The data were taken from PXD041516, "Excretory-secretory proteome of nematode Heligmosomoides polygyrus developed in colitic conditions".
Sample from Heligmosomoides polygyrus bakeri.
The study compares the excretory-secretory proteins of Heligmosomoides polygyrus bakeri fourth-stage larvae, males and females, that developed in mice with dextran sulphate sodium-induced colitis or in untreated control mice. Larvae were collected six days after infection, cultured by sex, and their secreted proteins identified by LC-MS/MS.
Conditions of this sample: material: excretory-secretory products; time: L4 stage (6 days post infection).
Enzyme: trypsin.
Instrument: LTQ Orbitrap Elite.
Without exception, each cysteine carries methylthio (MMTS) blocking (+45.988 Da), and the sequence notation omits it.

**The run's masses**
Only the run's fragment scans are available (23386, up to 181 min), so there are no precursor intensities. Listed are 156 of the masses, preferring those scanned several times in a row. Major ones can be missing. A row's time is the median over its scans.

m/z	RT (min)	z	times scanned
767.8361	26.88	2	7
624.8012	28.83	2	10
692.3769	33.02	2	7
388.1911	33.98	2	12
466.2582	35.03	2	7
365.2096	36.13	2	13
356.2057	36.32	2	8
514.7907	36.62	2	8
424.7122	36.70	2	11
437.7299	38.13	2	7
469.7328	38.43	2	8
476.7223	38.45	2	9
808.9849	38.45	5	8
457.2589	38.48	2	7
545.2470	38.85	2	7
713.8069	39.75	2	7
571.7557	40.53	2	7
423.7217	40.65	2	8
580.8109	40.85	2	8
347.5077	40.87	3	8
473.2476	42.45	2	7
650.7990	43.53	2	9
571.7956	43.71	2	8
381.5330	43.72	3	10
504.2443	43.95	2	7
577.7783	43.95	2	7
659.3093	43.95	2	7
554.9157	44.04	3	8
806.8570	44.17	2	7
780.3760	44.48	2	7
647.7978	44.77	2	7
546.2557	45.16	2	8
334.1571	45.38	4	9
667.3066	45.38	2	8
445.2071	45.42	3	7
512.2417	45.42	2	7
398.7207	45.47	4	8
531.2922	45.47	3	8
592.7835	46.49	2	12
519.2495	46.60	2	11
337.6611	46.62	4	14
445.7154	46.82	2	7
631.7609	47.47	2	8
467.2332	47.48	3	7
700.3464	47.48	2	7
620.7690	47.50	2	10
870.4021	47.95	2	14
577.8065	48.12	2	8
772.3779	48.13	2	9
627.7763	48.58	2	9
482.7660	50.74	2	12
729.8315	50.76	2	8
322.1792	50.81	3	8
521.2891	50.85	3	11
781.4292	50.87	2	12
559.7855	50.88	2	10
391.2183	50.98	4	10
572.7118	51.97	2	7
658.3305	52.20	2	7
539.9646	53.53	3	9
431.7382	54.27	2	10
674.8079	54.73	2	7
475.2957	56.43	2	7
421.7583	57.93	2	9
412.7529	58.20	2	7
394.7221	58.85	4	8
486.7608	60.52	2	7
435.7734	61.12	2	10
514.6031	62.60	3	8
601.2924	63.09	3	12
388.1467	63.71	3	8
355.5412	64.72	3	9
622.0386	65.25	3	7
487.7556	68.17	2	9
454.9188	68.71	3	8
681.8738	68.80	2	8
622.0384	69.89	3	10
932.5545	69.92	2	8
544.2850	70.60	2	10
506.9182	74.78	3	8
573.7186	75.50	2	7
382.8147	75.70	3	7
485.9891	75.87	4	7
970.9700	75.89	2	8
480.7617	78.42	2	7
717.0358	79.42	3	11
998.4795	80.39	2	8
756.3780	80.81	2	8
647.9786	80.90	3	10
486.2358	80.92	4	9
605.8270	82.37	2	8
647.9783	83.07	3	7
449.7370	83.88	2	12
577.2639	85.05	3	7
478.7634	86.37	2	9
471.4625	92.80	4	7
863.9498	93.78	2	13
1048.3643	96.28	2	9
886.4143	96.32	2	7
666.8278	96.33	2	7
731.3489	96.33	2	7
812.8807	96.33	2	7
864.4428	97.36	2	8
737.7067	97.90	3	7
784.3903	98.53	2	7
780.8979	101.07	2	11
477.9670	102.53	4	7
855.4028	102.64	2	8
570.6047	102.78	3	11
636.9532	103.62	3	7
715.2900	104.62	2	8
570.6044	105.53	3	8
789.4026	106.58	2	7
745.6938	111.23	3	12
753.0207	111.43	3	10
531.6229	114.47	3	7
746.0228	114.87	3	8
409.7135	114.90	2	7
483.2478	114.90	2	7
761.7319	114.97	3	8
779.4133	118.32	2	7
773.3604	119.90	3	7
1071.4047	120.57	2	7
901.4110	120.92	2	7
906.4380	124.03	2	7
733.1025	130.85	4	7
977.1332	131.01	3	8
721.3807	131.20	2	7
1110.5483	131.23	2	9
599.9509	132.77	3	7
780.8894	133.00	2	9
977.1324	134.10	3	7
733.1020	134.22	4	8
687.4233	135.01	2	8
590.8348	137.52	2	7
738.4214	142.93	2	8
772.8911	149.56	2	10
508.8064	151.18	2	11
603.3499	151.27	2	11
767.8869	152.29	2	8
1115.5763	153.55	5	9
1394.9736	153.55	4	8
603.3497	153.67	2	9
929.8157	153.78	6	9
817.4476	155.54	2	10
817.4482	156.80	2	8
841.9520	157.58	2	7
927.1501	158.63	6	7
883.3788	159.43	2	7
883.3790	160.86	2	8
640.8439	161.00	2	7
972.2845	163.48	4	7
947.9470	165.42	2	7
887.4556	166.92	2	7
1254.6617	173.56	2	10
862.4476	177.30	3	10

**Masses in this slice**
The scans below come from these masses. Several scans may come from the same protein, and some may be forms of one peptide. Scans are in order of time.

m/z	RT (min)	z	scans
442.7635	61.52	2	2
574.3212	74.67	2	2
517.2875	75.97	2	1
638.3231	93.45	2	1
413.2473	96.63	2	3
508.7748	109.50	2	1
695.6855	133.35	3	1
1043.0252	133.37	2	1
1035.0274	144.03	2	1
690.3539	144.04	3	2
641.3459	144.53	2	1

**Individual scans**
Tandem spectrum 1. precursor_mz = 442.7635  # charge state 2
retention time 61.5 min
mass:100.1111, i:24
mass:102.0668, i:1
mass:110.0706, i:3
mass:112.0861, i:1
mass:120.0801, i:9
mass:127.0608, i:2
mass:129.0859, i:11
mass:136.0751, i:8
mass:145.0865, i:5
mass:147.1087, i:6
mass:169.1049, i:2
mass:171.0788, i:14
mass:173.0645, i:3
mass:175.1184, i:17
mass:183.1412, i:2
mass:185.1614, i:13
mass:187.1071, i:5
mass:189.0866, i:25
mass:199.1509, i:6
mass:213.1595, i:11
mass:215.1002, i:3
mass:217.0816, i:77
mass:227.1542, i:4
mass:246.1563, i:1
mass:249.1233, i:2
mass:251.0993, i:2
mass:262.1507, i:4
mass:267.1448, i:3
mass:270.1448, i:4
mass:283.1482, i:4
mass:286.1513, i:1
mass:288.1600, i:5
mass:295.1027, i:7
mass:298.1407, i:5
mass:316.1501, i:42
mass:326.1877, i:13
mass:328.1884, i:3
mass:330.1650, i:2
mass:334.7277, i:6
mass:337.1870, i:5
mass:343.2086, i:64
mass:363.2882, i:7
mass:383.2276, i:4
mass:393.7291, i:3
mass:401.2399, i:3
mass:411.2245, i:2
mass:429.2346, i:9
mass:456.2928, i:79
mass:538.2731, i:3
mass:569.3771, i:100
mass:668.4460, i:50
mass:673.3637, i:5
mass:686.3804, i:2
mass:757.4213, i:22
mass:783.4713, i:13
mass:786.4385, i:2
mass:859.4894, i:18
Candidate: TDVLLPAR (0.99)
Protein: glutathione transferase (Q9NJQ6)
Fragment annotation:
175.1184	y1 +R
246.1563	y2 +A
343.2086	y3 +P
456.2928	y4 +L
569.3771	y5 +L
668.4460	y6 +V
334.7277	y6 2+
783.4713	y7 +D
217.0816	b2 +TD
316.1501	b3 +V
429.2346	b4 +L
298.1407	b3-H2O
411.2245	b4-H2O
189.0866	a2
401.2399	a4
213.1595	internal VL
328.1884	internal DVL
112.0861	Imm-R-NH3

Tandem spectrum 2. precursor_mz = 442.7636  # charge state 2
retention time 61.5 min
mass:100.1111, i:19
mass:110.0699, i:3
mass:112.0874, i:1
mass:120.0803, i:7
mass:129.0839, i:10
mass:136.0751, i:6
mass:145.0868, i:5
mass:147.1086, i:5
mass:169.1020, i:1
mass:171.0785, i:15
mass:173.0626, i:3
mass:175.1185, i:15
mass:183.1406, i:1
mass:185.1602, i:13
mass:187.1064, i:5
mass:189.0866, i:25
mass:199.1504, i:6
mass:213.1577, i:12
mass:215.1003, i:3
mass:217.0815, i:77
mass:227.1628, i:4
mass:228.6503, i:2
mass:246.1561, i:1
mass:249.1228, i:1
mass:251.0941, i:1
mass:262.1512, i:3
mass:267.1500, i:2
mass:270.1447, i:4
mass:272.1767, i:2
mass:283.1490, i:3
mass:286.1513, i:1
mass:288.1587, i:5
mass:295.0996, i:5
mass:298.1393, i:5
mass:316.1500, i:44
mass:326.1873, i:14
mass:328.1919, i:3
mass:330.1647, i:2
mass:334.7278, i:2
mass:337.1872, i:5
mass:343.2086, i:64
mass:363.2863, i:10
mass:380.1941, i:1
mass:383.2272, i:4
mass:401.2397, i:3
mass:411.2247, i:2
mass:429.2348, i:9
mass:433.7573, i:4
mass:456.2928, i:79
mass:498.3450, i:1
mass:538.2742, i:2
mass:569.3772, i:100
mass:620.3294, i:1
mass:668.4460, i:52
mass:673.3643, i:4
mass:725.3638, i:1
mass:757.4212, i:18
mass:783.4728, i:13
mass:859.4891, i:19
The same precursor as scan 1 and at about the same time. Shared peaks include scan 1's y1, y2, y3, y4, y5, y6, y6 2+ and y7.
Candidate: TDVLLPAR (0.99)
Protein: glutathione transferase (Q9NJQ6)
Fragment annotation:
175.1185	y1 +R
246.1561	y2 +A
343.2086	y3 +P
456.2928	y4 +L
228.6503	y4 2+
569.3772	y5 +L
668.4460	y6 +V
334.7278	y6 2+
783.4728	y7 +D
217.0815	b2 +TD
316.1500	b3 +V
429.2348	b4 +L
298.1393	b3-H2O
411.2247	b4-H2O
189.0866	a2
288.1587	a3
401.2397	a4
433.7573	prec-H2O 2+
213.1577	internal VL
112.0874	Imm-R-NH3

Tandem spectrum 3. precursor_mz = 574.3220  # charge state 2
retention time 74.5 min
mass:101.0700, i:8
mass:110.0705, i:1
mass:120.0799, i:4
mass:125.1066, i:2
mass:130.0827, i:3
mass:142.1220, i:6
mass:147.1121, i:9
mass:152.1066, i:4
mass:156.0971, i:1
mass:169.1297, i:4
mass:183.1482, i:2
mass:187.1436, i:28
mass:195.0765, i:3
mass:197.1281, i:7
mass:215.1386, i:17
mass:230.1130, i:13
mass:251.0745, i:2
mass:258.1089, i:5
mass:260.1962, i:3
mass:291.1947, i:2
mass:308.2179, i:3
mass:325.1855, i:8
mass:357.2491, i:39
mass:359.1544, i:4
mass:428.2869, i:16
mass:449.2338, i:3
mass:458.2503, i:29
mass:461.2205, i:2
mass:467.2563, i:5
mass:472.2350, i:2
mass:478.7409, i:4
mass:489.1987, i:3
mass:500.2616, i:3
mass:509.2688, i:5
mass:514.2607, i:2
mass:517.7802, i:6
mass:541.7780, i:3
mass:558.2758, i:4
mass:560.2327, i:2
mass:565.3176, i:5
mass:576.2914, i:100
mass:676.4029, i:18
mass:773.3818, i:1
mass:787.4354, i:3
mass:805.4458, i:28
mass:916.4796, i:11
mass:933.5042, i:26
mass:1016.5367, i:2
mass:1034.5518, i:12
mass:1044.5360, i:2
Candidate: LTQETFAPLK (0.99)
Protein: glutathione transferase (Q9NJQ6)
Fragment annotation:
147.1121	y1 +K
260.1962	y2 +L
357.2491	y3 +P
428.2869	y4 +A
676.4029	y6 +TF
805.4458	y7 +E
933.5042	y8 +Q
467.2563	y8 2+
1034.5518	y9 +T
517.7802	y9 2+
215.1386	b2 +LT
472.2350	b4 +QE
787.4354	y7-H2O
916.4796	y8-NH3
458.2503	y8-H2O 2+
1016.5367	y9-H2O
509.2688	y9-NH3 2+
197.1281	b2-H2O
325.1855	b3-H2O
773.3818	b7-H2O
187.1436	a2
565.3176	prec-H2O 2+
230.1130	internal TQ
258.1089	internal QE
359.1544	internal TQE
101.0700	Imm-Q
120.0799	Imm-F

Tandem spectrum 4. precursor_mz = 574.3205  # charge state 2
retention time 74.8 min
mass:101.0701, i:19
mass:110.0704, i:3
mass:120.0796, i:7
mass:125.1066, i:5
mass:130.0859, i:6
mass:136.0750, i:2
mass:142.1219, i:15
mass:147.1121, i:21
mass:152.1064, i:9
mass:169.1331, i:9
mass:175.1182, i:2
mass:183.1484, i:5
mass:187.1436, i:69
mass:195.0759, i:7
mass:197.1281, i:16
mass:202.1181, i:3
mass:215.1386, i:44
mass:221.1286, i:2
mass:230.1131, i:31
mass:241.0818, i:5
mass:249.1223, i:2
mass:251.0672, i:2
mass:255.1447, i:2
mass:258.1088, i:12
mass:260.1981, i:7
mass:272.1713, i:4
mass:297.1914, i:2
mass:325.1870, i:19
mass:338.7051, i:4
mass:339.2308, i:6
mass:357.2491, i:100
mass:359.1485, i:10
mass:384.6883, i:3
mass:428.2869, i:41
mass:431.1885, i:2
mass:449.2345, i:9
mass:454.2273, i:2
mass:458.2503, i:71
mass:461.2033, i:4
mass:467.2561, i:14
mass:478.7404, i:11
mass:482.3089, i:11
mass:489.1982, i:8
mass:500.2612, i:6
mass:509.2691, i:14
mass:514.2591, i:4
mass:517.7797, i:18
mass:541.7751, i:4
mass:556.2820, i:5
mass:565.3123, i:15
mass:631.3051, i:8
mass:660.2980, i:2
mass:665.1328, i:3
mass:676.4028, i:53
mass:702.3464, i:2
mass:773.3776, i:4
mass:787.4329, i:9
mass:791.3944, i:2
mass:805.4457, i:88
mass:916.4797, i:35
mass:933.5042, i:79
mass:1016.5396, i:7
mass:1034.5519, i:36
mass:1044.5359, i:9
Same precursor as scan 3 and at about the same time. Shared peaks include that scan's y3, y4, y6, y7, y8, y8 2+, y9 and y9 2+.
Candidate: LTQETFAPLK (0.99)
Protein: glutathione transferase (Q9NJQ6)
Fragment annotation:
147.1121	y1 +K
260.1981	y2 +L
357.2491	y3 +P
428.2869	y4 +A
676.4028	y6 +TF
338.7051	y6 2+
805.4457	y7 +E
933.5042	y8 +Q
467.2561	y8 2+
1034.5519	y9 +T
517.7797	y9 2+
215.1386	b2 +LT
791.3944	b7
130.0859	y1-NH3
787.4329	y7-H2O
916.4797	y8-NH3
458.2503	y8-H2O 2+
1016.5396	y9-H2O
509.2691	y9-NH3 2+
197.1281	b2-H2O
325.1870	b3-H2O
454.2273	b4-H2O
702.3464	b6-H2O
773.3776	b7-H2O
187.1436	a2
565.3123	prec-H2O 2+
202.1181	internal TQ-CO
221.1286	internal TF-CO
230.1131	internal TQ
249.1223	internal TF
258.1088	internal QE
101.0701	Imm-Q
120.0796	Imm-F

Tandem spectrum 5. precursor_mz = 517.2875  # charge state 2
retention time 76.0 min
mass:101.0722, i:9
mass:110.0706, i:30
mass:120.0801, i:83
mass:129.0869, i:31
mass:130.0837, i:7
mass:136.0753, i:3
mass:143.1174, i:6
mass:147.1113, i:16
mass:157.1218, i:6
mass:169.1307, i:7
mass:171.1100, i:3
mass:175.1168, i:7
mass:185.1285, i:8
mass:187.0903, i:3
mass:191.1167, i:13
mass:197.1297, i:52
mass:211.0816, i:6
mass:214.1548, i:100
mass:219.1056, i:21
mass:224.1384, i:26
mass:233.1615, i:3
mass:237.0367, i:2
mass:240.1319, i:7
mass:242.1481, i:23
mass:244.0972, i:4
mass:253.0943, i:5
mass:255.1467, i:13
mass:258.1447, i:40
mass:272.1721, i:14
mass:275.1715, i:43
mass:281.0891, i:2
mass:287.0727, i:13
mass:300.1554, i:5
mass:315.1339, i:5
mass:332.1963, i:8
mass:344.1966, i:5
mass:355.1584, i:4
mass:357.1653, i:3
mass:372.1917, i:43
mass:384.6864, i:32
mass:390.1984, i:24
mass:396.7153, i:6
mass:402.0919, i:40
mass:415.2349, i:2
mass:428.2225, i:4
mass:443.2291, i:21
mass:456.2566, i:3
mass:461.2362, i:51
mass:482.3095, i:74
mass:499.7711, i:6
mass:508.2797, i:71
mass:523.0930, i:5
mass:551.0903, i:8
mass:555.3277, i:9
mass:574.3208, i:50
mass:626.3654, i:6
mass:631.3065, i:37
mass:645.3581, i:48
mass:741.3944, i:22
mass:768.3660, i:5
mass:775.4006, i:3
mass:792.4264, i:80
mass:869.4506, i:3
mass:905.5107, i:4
Candidate: QIFALADQK (0.50); QLFALADQK (0.50)
Protein: glutathione transferase (Q9NJQ6)
Fragment annotation, assuming the first:
147.1113	y1 +K
275.1715	y2 +Q
390.1984	y3 +D
461.2362	y4 +A
574.3208	y5 +L
645.3581	y6 +A
792.4264	y7 +F
396.7153	y7 2+
905.5107	y8 +I
242.1481	b2 +QI
258.1447	y2-NH3
775.4006	y7-NH3
224.1384	b2-H2O
372.1917	b3-NH3
443.2291	b4-NH3
555.3277	b5-H2O
626.3654	b6-H2O
741.3944	b7-H2O
869.4506	b8-H2O
101.0722	a1
214.1548	a2
508.2797	prec-H2O 2+
185.1285	internal AL
300.1554	internal LAD
332.1963	internal IFA
120.0801	Imm-F

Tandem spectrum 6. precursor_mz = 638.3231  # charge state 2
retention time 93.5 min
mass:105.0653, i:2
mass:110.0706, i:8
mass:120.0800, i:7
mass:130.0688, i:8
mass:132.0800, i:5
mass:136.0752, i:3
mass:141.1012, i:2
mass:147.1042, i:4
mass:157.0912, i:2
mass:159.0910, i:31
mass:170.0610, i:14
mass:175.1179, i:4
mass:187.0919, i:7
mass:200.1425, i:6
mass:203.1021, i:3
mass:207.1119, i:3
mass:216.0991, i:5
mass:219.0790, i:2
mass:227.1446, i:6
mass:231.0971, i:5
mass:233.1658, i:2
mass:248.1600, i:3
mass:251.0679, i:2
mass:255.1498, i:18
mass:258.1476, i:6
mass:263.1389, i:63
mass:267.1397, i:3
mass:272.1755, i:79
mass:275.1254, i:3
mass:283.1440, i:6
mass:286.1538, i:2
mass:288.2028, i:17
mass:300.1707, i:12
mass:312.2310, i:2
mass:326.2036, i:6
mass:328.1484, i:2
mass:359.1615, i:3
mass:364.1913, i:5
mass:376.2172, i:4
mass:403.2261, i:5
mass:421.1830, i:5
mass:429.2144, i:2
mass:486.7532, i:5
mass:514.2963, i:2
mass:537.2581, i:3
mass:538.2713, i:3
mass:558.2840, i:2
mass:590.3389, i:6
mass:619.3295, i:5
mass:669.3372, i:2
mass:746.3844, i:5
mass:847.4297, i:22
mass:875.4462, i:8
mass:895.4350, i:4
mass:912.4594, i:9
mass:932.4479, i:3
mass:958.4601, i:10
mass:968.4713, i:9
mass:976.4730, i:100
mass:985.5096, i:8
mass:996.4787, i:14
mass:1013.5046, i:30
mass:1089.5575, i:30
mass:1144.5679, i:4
Candidate: WIETRPETPF (0.99)
Protein: glutathione transferase (Q9NJQ6)
Fragment annotation:
263.1389	y2 +PF
746.3844	y6
847.4297	y7 +T
976.4730	y8 +E
1089.5575	y9 +I
300.1707	b2 +WI
429.2144	b3 +E
912.4594	b7
1013.5046	b8 +T
958.4601	y8-H2O
669.3372	b5-NH3
895.4350	b7-NH3
996.4787	b8-NH3
272.1755	a2
985.5096	a8
203.1021	internal ET-CO
231.0971	internal ET
328.1484	internal PET
120.0800	Imm-F
159.0910	Imm-W

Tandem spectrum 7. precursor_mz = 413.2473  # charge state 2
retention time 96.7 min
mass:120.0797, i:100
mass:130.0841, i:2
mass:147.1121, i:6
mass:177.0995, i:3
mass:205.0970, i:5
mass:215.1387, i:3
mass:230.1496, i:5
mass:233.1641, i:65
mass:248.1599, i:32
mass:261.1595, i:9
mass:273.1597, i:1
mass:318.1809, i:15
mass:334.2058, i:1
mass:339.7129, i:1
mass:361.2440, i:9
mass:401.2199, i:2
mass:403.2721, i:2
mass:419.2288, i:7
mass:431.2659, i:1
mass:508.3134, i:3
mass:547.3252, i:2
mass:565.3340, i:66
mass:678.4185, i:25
Candidate: FLGFITK (0.80); FLGFLTK (0.15)
Protein: glutathione transferase (Q9NJQ6)
Fragment annotation, assuming the first:
147.1121	y1 +K
248.1599	y2 +T
361.2440	y3 +I
508.3134	y4 +F
565.3340	y5 +G
678.4185	y6 +L
339.7129	y6 2+
261.1595	b2 +FL
318.1809	b3 +G
130.0841	y1-NH3
230.1496	y2-H2O
547.3252	y5-H2O
233.1641	a2
205.0970	internal GF
215.1387	internal IT
419.2288	internal GFIT
431.2659	internal LGFI
120.0797	Imm-F

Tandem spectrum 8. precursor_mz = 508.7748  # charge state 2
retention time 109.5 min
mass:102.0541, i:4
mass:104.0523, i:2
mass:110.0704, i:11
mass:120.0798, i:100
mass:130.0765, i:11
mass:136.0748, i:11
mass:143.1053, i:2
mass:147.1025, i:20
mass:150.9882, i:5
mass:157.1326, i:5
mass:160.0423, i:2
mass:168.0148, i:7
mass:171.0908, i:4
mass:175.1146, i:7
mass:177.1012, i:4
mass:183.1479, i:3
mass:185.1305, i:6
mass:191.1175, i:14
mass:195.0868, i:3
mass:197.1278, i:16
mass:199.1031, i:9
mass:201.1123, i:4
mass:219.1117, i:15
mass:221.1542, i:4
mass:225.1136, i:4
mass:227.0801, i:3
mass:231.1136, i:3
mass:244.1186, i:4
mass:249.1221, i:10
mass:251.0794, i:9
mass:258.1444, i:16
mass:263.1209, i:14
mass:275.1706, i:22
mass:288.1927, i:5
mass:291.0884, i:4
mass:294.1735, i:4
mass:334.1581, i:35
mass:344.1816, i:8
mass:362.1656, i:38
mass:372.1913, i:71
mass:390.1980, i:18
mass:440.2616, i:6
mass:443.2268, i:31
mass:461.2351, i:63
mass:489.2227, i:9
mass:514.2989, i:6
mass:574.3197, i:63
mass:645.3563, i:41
Candidate: (-17.03)-QIFALADQK (0.50); (-17.03)-QLFALADQK (0.50)
Protein: glutathione transferase (Q9NJQ6)
Fragment annotation, assuming the first:
275.1706	y2 +QK
390.1980	y3 +D
461.2351	y4 +A
574.3197	y5 +L
645.3563	y6 +A
372.1913	b3 +(-17.03)-QIF
443.2268	b4 +A
258.1444	y2-NH3
197.1278	a2
191.1175	internal FA-CO
219.1117	internal FA
120.0798	Imm-F

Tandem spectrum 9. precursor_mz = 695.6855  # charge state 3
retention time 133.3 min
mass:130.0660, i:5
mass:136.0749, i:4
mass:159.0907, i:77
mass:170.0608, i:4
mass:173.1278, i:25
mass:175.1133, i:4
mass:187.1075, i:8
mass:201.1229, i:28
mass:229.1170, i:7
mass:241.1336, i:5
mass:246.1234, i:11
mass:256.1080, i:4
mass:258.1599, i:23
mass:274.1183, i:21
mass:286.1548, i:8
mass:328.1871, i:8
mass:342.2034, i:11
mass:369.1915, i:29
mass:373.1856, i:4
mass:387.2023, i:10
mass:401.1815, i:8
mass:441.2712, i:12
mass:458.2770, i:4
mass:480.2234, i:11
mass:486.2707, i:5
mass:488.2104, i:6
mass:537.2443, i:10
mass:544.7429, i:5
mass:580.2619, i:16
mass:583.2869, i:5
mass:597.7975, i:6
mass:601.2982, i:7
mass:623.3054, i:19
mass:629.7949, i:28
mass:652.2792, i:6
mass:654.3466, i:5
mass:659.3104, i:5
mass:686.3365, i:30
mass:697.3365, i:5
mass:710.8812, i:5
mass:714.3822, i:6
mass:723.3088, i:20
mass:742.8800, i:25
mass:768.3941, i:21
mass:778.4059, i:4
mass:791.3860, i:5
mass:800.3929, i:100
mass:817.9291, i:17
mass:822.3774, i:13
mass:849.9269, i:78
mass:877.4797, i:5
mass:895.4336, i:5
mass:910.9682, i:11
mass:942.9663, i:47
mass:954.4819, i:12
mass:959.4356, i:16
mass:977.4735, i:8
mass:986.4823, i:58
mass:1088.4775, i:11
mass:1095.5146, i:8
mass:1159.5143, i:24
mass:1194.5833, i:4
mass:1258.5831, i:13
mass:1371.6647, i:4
Candidate: ISWVDLLVAEHVADM(+15.99)TNR (0.99)
Protein: glutathione transferase (Q9NJQ6)
Fragment annotation:
537.2443	y4
723.3088	y6 +AD
822.3774	y7 +V
959.4356	y8 +H
480.2234	y8 2+
1088.4775	y9 +E
544.7429	y9 2+
1159.5143	y10 +A
580.2619	y10 2+
1258.5831	y11 +V
629.7949	y11 2+
1371.6647	y12 +L
686.3365	y12 2+
742.8800	y13 2+ +L
800.3929	y14 2+ +D
849.9269	y15 2+ +V
942.9663	y16 2+ +W
986.4823	y17 2+ +S
201.1229	b2 +IS
387.2023	b3 +W
486.2707	b4 +V
601.2982	b5 +D
714.3822	b6 +L
373.1856	y3-NH3
659.3104	y6-CH4SO
895.4336	y8-CH4SO
1095.5146	y10-CH4SO
1194.5833	y11-CH4SO
597.7975	y11-CH4SO 2+
710.8812	y13-CH4SO 2+
768.3941	y14-CH4SO 2+
791.3860	y14-H2O 2+
817.9291	y15-CH4SO 2+
910.9682	y16-CH4SO 2+
954.4819	y17-CH4SO 2+
977.4735	y17-H2O 2+
369.1915	b3-H2O
583.2869	b5-H2O
173.1278	a2
458.2770	a4
229.1170	internal DL
246.1234	internal SW-CO
256.1080	internal SW-H2O
258.1599	internal WV-CO
274.1183	internal SW
286.1548	internal WV
328.1871	internal VDL
342.2034	internal DLL
401.1815	internal WVD
441.2712	internal VDLL
488.2104	internal SWVD
159.0907	Imm-W

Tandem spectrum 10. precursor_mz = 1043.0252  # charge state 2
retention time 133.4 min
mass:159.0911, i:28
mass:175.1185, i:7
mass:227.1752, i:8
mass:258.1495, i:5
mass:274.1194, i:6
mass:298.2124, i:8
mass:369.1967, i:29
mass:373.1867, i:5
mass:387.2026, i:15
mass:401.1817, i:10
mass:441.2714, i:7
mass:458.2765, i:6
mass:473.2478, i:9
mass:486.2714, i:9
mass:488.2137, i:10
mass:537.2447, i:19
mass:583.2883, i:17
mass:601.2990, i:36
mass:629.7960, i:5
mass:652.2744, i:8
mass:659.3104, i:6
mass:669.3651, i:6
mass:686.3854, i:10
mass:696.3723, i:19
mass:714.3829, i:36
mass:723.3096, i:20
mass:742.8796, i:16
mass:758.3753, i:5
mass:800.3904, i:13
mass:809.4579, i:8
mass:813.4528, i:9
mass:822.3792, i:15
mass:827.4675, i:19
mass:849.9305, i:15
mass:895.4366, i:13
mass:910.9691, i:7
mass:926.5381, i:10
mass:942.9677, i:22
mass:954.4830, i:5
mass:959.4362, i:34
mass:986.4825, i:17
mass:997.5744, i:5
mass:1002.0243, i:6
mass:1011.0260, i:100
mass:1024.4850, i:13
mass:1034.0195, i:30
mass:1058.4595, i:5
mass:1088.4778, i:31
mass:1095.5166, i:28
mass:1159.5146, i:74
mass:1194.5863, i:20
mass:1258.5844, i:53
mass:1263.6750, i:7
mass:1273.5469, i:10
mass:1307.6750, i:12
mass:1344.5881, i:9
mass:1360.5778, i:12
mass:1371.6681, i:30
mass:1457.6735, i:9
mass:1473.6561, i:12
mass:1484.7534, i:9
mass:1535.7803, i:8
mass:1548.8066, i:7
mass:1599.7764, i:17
Same neutral mass as scan 9, at another charge and at about the same time. The peaks in common include scan 9's y11, y11 2+, y12, y13 2+, y14 2+, y15 2+, y16 2+ and y17 2+.
Candidate: ISWVDLLVAEHVADM(+15.99)TNR (0.99)
Protein: glutathione transferase (Q9NJQ6)
Fragment annotation:
175.1185	y1 +R
537.2447	y4 +M(+15.99)TN
652.2744	y5 +D
723.3096	y6 +A
822.3792	y7 +V
959.4362	y8 +H
1088.4778	y9 +E
1159.5146	y10 +A
1258.5844	y11 +V
629.7960	y11 2+
1371.6681	y12 +L
1484.7534	y13 +L
742.8796	y13 2+
1599.7764	y14 +D
800.3904	y14 2+
849.9305	y15 2+ +V
942.9677	y16 2+ +W
986.4825	y17 2+ +S
387.2026	b3 +ISW
486.2714	b4 +V
601.2990	b5 +D
714.3829	b6 +L
827.4675	b7 +L
926.5381	b8 +V
997.5744	b9 +A
1263.6750	b11 +EH
1548.8066	b14 +VAD
373.1867	y3-NH3
473.2478	y4-CH4SO
659.3104	y6-CH4SO
758.3753	y7-CH4SO
895.4366	y8-CH4SO
1024.4850	y9-CH4SO
1095.5166	y10-CH4SO
1194.5863	y11-CH4SO
1307.6750	y12-CH4SO
1535.7803	y14-CH4SO
910.9691	y16-CH4SO 2+
954.4830	y17-CH4SO 2+
369.1967	b3-H2O
583.2883	b5-H2O
696.3723	b6-H2O
809.4579	b7-H2O
458.2765	a4
686.3854	a6
1011.0260	prec-CH4SO 2+
1034.0195	prec-H2O 2+
227.1752	internal LL
274.1194	internal SW
401.1817	internal WVD
441.2714	internal VDLL
488.2137	internal SWVD
159.0911	Imm-W

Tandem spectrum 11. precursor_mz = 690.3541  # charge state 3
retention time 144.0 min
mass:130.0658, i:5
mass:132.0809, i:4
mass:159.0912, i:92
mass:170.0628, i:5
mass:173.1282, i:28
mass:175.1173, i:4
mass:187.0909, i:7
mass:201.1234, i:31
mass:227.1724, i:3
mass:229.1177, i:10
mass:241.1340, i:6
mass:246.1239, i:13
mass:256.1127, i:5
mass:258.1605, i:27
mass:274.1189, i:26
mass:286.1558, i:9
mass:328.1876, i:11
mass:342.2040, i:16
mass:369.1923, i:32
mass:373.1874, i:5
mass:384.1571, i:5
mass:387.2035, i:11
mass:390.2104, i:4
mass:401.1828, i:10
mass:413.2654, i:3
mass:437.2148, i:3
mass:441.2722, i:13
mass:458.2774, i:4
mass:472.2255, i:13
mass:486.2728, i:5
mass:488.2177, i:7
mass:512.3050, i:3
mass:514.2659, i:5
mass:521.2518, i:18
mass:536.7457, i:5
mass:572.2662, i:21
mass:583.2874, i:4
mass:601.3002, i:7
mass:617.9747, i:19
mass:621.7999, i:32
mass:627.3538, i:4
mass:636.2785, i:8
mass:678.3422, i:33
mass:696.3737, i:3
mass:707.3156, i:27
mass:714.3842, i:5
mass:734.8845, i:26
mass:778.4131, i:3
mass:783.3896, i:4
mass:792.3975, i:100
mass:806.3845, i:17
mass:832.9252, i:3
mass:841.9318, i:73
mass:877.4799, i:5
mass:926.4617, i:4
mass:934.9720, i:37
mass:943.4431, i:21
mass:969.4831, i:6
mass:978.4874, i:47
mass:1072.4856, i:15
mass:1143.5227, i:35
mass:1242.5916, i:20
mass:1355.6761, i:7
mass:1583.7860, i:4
Against scan 9, the neutral mass is about 15.99 Da lighter. Shared peaks include that scan's b2, b3, b4, b5 and b6. Moved by the same mass, divided by the ion's charge: scan 9's y4 to 521.2518, y6 to 707.3156, y7 to 806.3845, y8 to 943.4431, y8 2+ to 472.2255.
Candidate: ISWVDLLVAEHVADMTNR (0.99)
Protein: glutathione transferase (Q9NJQ6)
Fragment annotation:
175.1173	y1 +R
390.2104	y3 +TN
521.2518	y4 +M
636.2785	y5 +D
707.3156	y6 +A
806.3845	y7 +V
943.4431	y8 +H
472.2255	y8 2+
1072.4856	y9 +E
536.7457	y9 2+
1143.5227	y10 +A
572.2662	y10 2+
1242.5916	y11 +V
621.7999	y11 2+
1355.6761	y12 +L
678.3422	y12 2+
734.8845	y13 2+ +L
1583.7860	y14 +D
792.3975	y14 2+
841.9318	y15 2+ +V
934.9720	y16 2+ +W
978.4874	y17 2+ +S
201.1234	b2 +IS
387.2035	b3 +W
486.2728	b4 +V
601.3002	b5 +D
714.3842	b6 +L
373.1874	y3-NH3
783.3896	y14-H2O 2+
832.9252	y15-H2O 2+
926.4617	y16-NH3 2+
969.4831	y17-H2O 2+
369.1923	b3-H2O
583.2874	b5-H2O
696.3737	b6-H2O
173.1282	a2
458.2774	a4
229.1177	internal DL
246.1239	internal SW-CO
258.1605	internal WV-CO
274.1189	internal SW
286.1558	internal WV
328.1876	internal VDL
342.2040	internal DLL
401.1828	internal WVD
437.2148	internal VAEH
441.2722	internal VDLL
488.2177	internal SWVD
514.2659	internal WVDL
159.0912	Imm-W

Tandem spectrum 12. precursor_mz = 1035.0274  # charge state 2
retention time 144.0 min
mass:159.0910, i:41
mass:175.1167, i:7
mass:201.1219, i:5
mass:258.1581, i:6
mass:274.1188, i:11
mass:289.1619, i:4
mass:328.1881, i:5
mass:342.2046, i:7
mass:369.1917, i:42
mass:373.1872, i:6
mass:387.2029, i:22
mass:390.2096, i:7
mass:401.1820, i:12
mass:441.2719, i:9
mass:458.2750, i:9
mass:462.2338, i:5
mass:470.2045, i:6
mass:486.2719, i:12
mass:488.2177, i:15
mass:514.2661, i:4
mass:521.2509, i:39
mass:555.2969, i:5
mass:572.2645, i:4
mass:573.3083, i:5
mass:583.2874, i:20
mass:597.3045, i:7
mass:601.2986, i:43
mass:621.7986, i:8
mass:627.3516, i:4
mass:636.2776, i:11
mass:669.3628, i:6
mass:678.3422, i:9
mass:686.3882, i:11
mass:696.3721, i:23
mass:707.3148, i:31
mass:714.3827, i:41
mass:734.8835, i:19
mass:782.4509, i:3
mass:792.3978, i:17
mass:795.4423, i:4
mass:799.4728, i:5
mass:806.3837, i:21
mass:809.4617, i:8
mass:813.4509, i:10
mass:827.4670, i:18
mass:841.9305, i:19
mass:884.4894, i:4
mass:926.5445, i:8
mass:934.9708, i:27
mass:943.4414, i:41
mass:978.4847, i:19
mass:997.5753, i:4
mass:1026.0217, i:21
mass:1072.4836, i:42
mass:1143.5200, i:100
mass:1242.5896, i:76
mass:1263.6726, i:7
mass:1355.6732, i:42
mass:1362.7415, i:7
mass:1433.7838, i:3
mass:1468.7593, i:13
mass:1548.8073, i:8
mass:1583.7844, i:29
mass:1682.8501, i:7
The same neutral mass as scan 11, in a different charge state and at about the same time. Shared peaks include scan 11's y12, y12 2+, y13 2+, y14, y14 2+, y15 2+, y16 2+ and y17 2+.
Candidate: ISWVDLLVAEHVADMTNR (0.99)
Protein: glutathione transferase (Q9NJQ6)
Fragment annotation:
175.1167	y1 +R
289.1619	y2 +N
390.2096	y3 +T
521.2509	y4 +M
636.2776	y5 +D
707.3148	y6 +A
806.3837	y7 +V
943.4414	y8 +H
1072.4836	y9 +E
1143.5200	y10 +A
572.2645	y10 2+
1242.5896	y11 +V
621.7986	y11 2+
1355.6732	y12 +L
678.3422	y12 2+
1468.7593	y13 +L
734.8835	y13 2+
1583.7844	y14 +D
792.3978	y14 2+
1682.8501	y15 +V
841.9305	y15 2+
934.9708	y16 2+ +W
978.4847	y17 2+ +S
201.1219	b2 +IS
387.2029	b3 +W
486.2719	b4 +V
601.2986	b5 +D
714.3827	b6 +L
827.4670	b7 +L
997.5753	b9 +VA
1263.6726	b11 +EH
1362.7415	b12 +V
1433.7838	b13 +A
1548.8073	b14 +D
373.1872	y3-NH3
369.1917	b3-H2O
583.2874	b5-H2O
696.3721	b6-H2O
809.4617	b7-H2O
458.2750	a4
686.3882	a6
799.4728	a7
1026.0217	prec-H2O 2+
274.1188	internal SW
328.1881	internal VDL
342.2046	internal DLL
401.1820	internal WVD
441.2719	internal VDLL
488.2177	internal SWVD
514.2661	internal WVDL
159.0910	Imm-W

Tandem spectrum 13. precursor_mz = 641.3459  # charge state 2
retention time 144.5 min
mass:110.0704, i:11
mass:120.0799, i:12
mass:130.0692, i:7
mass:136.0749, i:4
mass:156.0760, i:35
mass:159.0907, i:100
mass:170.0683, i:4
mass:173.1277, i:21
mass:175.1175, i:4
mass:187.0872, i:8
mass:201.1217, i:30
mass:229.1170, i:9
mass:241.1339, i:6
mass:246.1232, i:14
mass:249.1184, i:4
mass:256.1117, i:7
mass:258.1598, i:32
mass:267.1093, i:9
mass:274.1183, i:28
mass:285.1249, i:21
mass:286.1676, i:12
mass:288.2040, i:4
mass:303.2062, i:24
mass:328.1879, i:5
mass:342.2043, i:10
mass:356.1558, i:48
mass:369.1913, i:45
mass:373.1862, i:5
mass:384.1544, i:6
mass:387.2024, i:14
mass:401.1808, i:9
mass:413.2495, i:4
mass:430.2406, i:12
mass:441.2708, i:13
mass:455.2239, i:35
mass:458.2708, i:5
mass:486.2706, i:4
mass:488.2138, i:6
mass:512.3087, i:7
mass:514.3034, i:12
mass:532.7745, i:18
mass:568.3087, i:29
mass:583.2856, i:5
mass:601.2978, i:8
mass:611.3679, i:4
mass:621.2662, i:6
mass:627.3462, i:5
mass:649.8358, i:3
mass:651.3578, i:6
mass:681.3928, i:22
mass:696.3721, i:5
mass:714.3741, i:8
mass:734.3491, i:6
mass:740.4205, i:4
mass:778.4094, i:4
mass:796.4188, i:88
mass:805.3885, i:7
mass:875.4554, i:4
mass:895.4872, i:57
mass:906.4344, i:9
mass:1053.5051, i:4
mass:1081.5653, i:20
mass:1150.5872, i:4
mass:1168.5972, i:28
Relative to scan 12, this peptide measures about 787.36 Da lighter. The peaks in common include scan 12's b2, b3, b4, b5 and b6. Moved by the same mass: scan 12's y8 to 156.0760 (y1 here), y10 to 356.1558 (y3 here), y11 to 455.2239 (y4 here), y12 to 568.3087 (y5 here), y13 to 681.3928 (y6 here).
Candidate: ISWVDLLVAEH (0.99)
Protein: glutathione transferase (Q9NJQ6)
Fragment annotation:
156.0760	y1 +H
356.1558	y3 +AE
455.2239	y4 +V
568.3087	y5 +L
681.3928	y6 +L
796.4188	y7 +D
895.4872	y8 +V
1081.5653	y9 +W
1168.5972	y10 +S
201.1217	b2 +IS
387.2024	b3 +W
486.2706	b4 +V
601.2978	b5 +D
714.3741	b6 +L
267.1093	y2-H2O
778.4094	y7-H2O
1150.5872	y10-H2O
369.1913	b3-H2O
583.2856	b5-H2O
696.3721	b6-H2O
173.1277	a2
229.1170	internal DL
246.1232	internal SW-CO
274.1183	internal SW
328.1879	internal VDL
342.2043	internal DLL
373.1862	internal SWV
401.1808	internal WVD
441.2708	internal VDLL
488.2138	internal SWVD
110.0704	Imm-H
159.0907	Imm-W

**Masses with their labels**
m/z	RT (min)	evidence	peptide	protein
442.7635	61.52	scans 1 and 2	TDVLLPAR	glutathione transferase (Q9NJQ6)
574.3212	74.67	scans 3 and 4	LTQETFAPLK	glutathione transferase (Q9NJQ6)
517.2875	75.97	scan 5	QIFALADQK (I or L uncertain)	glutathione transferase (Q9NJQ6)
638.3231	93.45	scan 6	WIETRPETPF	glutathione transferase (Q9NJQ6)
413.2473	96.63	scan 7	FLGFITK (I or L uncertain)	glutathione transferase (Q9NJQ6)
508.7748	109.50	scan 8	(-17.03)-QIFALADQK (I or L uncertain)	glutathione transferase (Q9NJQ6)
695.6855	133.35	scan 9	ISWVDLLVAEHVADM(+15.99)TNR	glutathione transferase (Q9NJQ6)
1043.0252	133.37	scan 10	ISWVDLLVAEHVADM(+15.99)TNR	glutathione transferase (Q9NJQ6)
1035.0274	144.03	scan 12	ISWVDLLVAEHVADMTNR	glutathione transferase (Q9NJQ6)
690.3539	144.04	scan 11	ISWVDLLVAEHVADMTNR	glutathione transferase (Q9NJQ6)
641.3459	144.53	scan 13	ISWVDLLVAEH	glutathione transferase (Q9NJQ6)

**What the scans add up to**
- Scans 1, 2, 3, 4, 5, 6, 7, 8, 9, 10, 11, 12 and 13: 7 peptides of glutathione transferase (Q9NJQ6). These scans cover residues 18-26, 32-41, 120-127, 130-136, 151-168 and 195-204 of its 204 residues.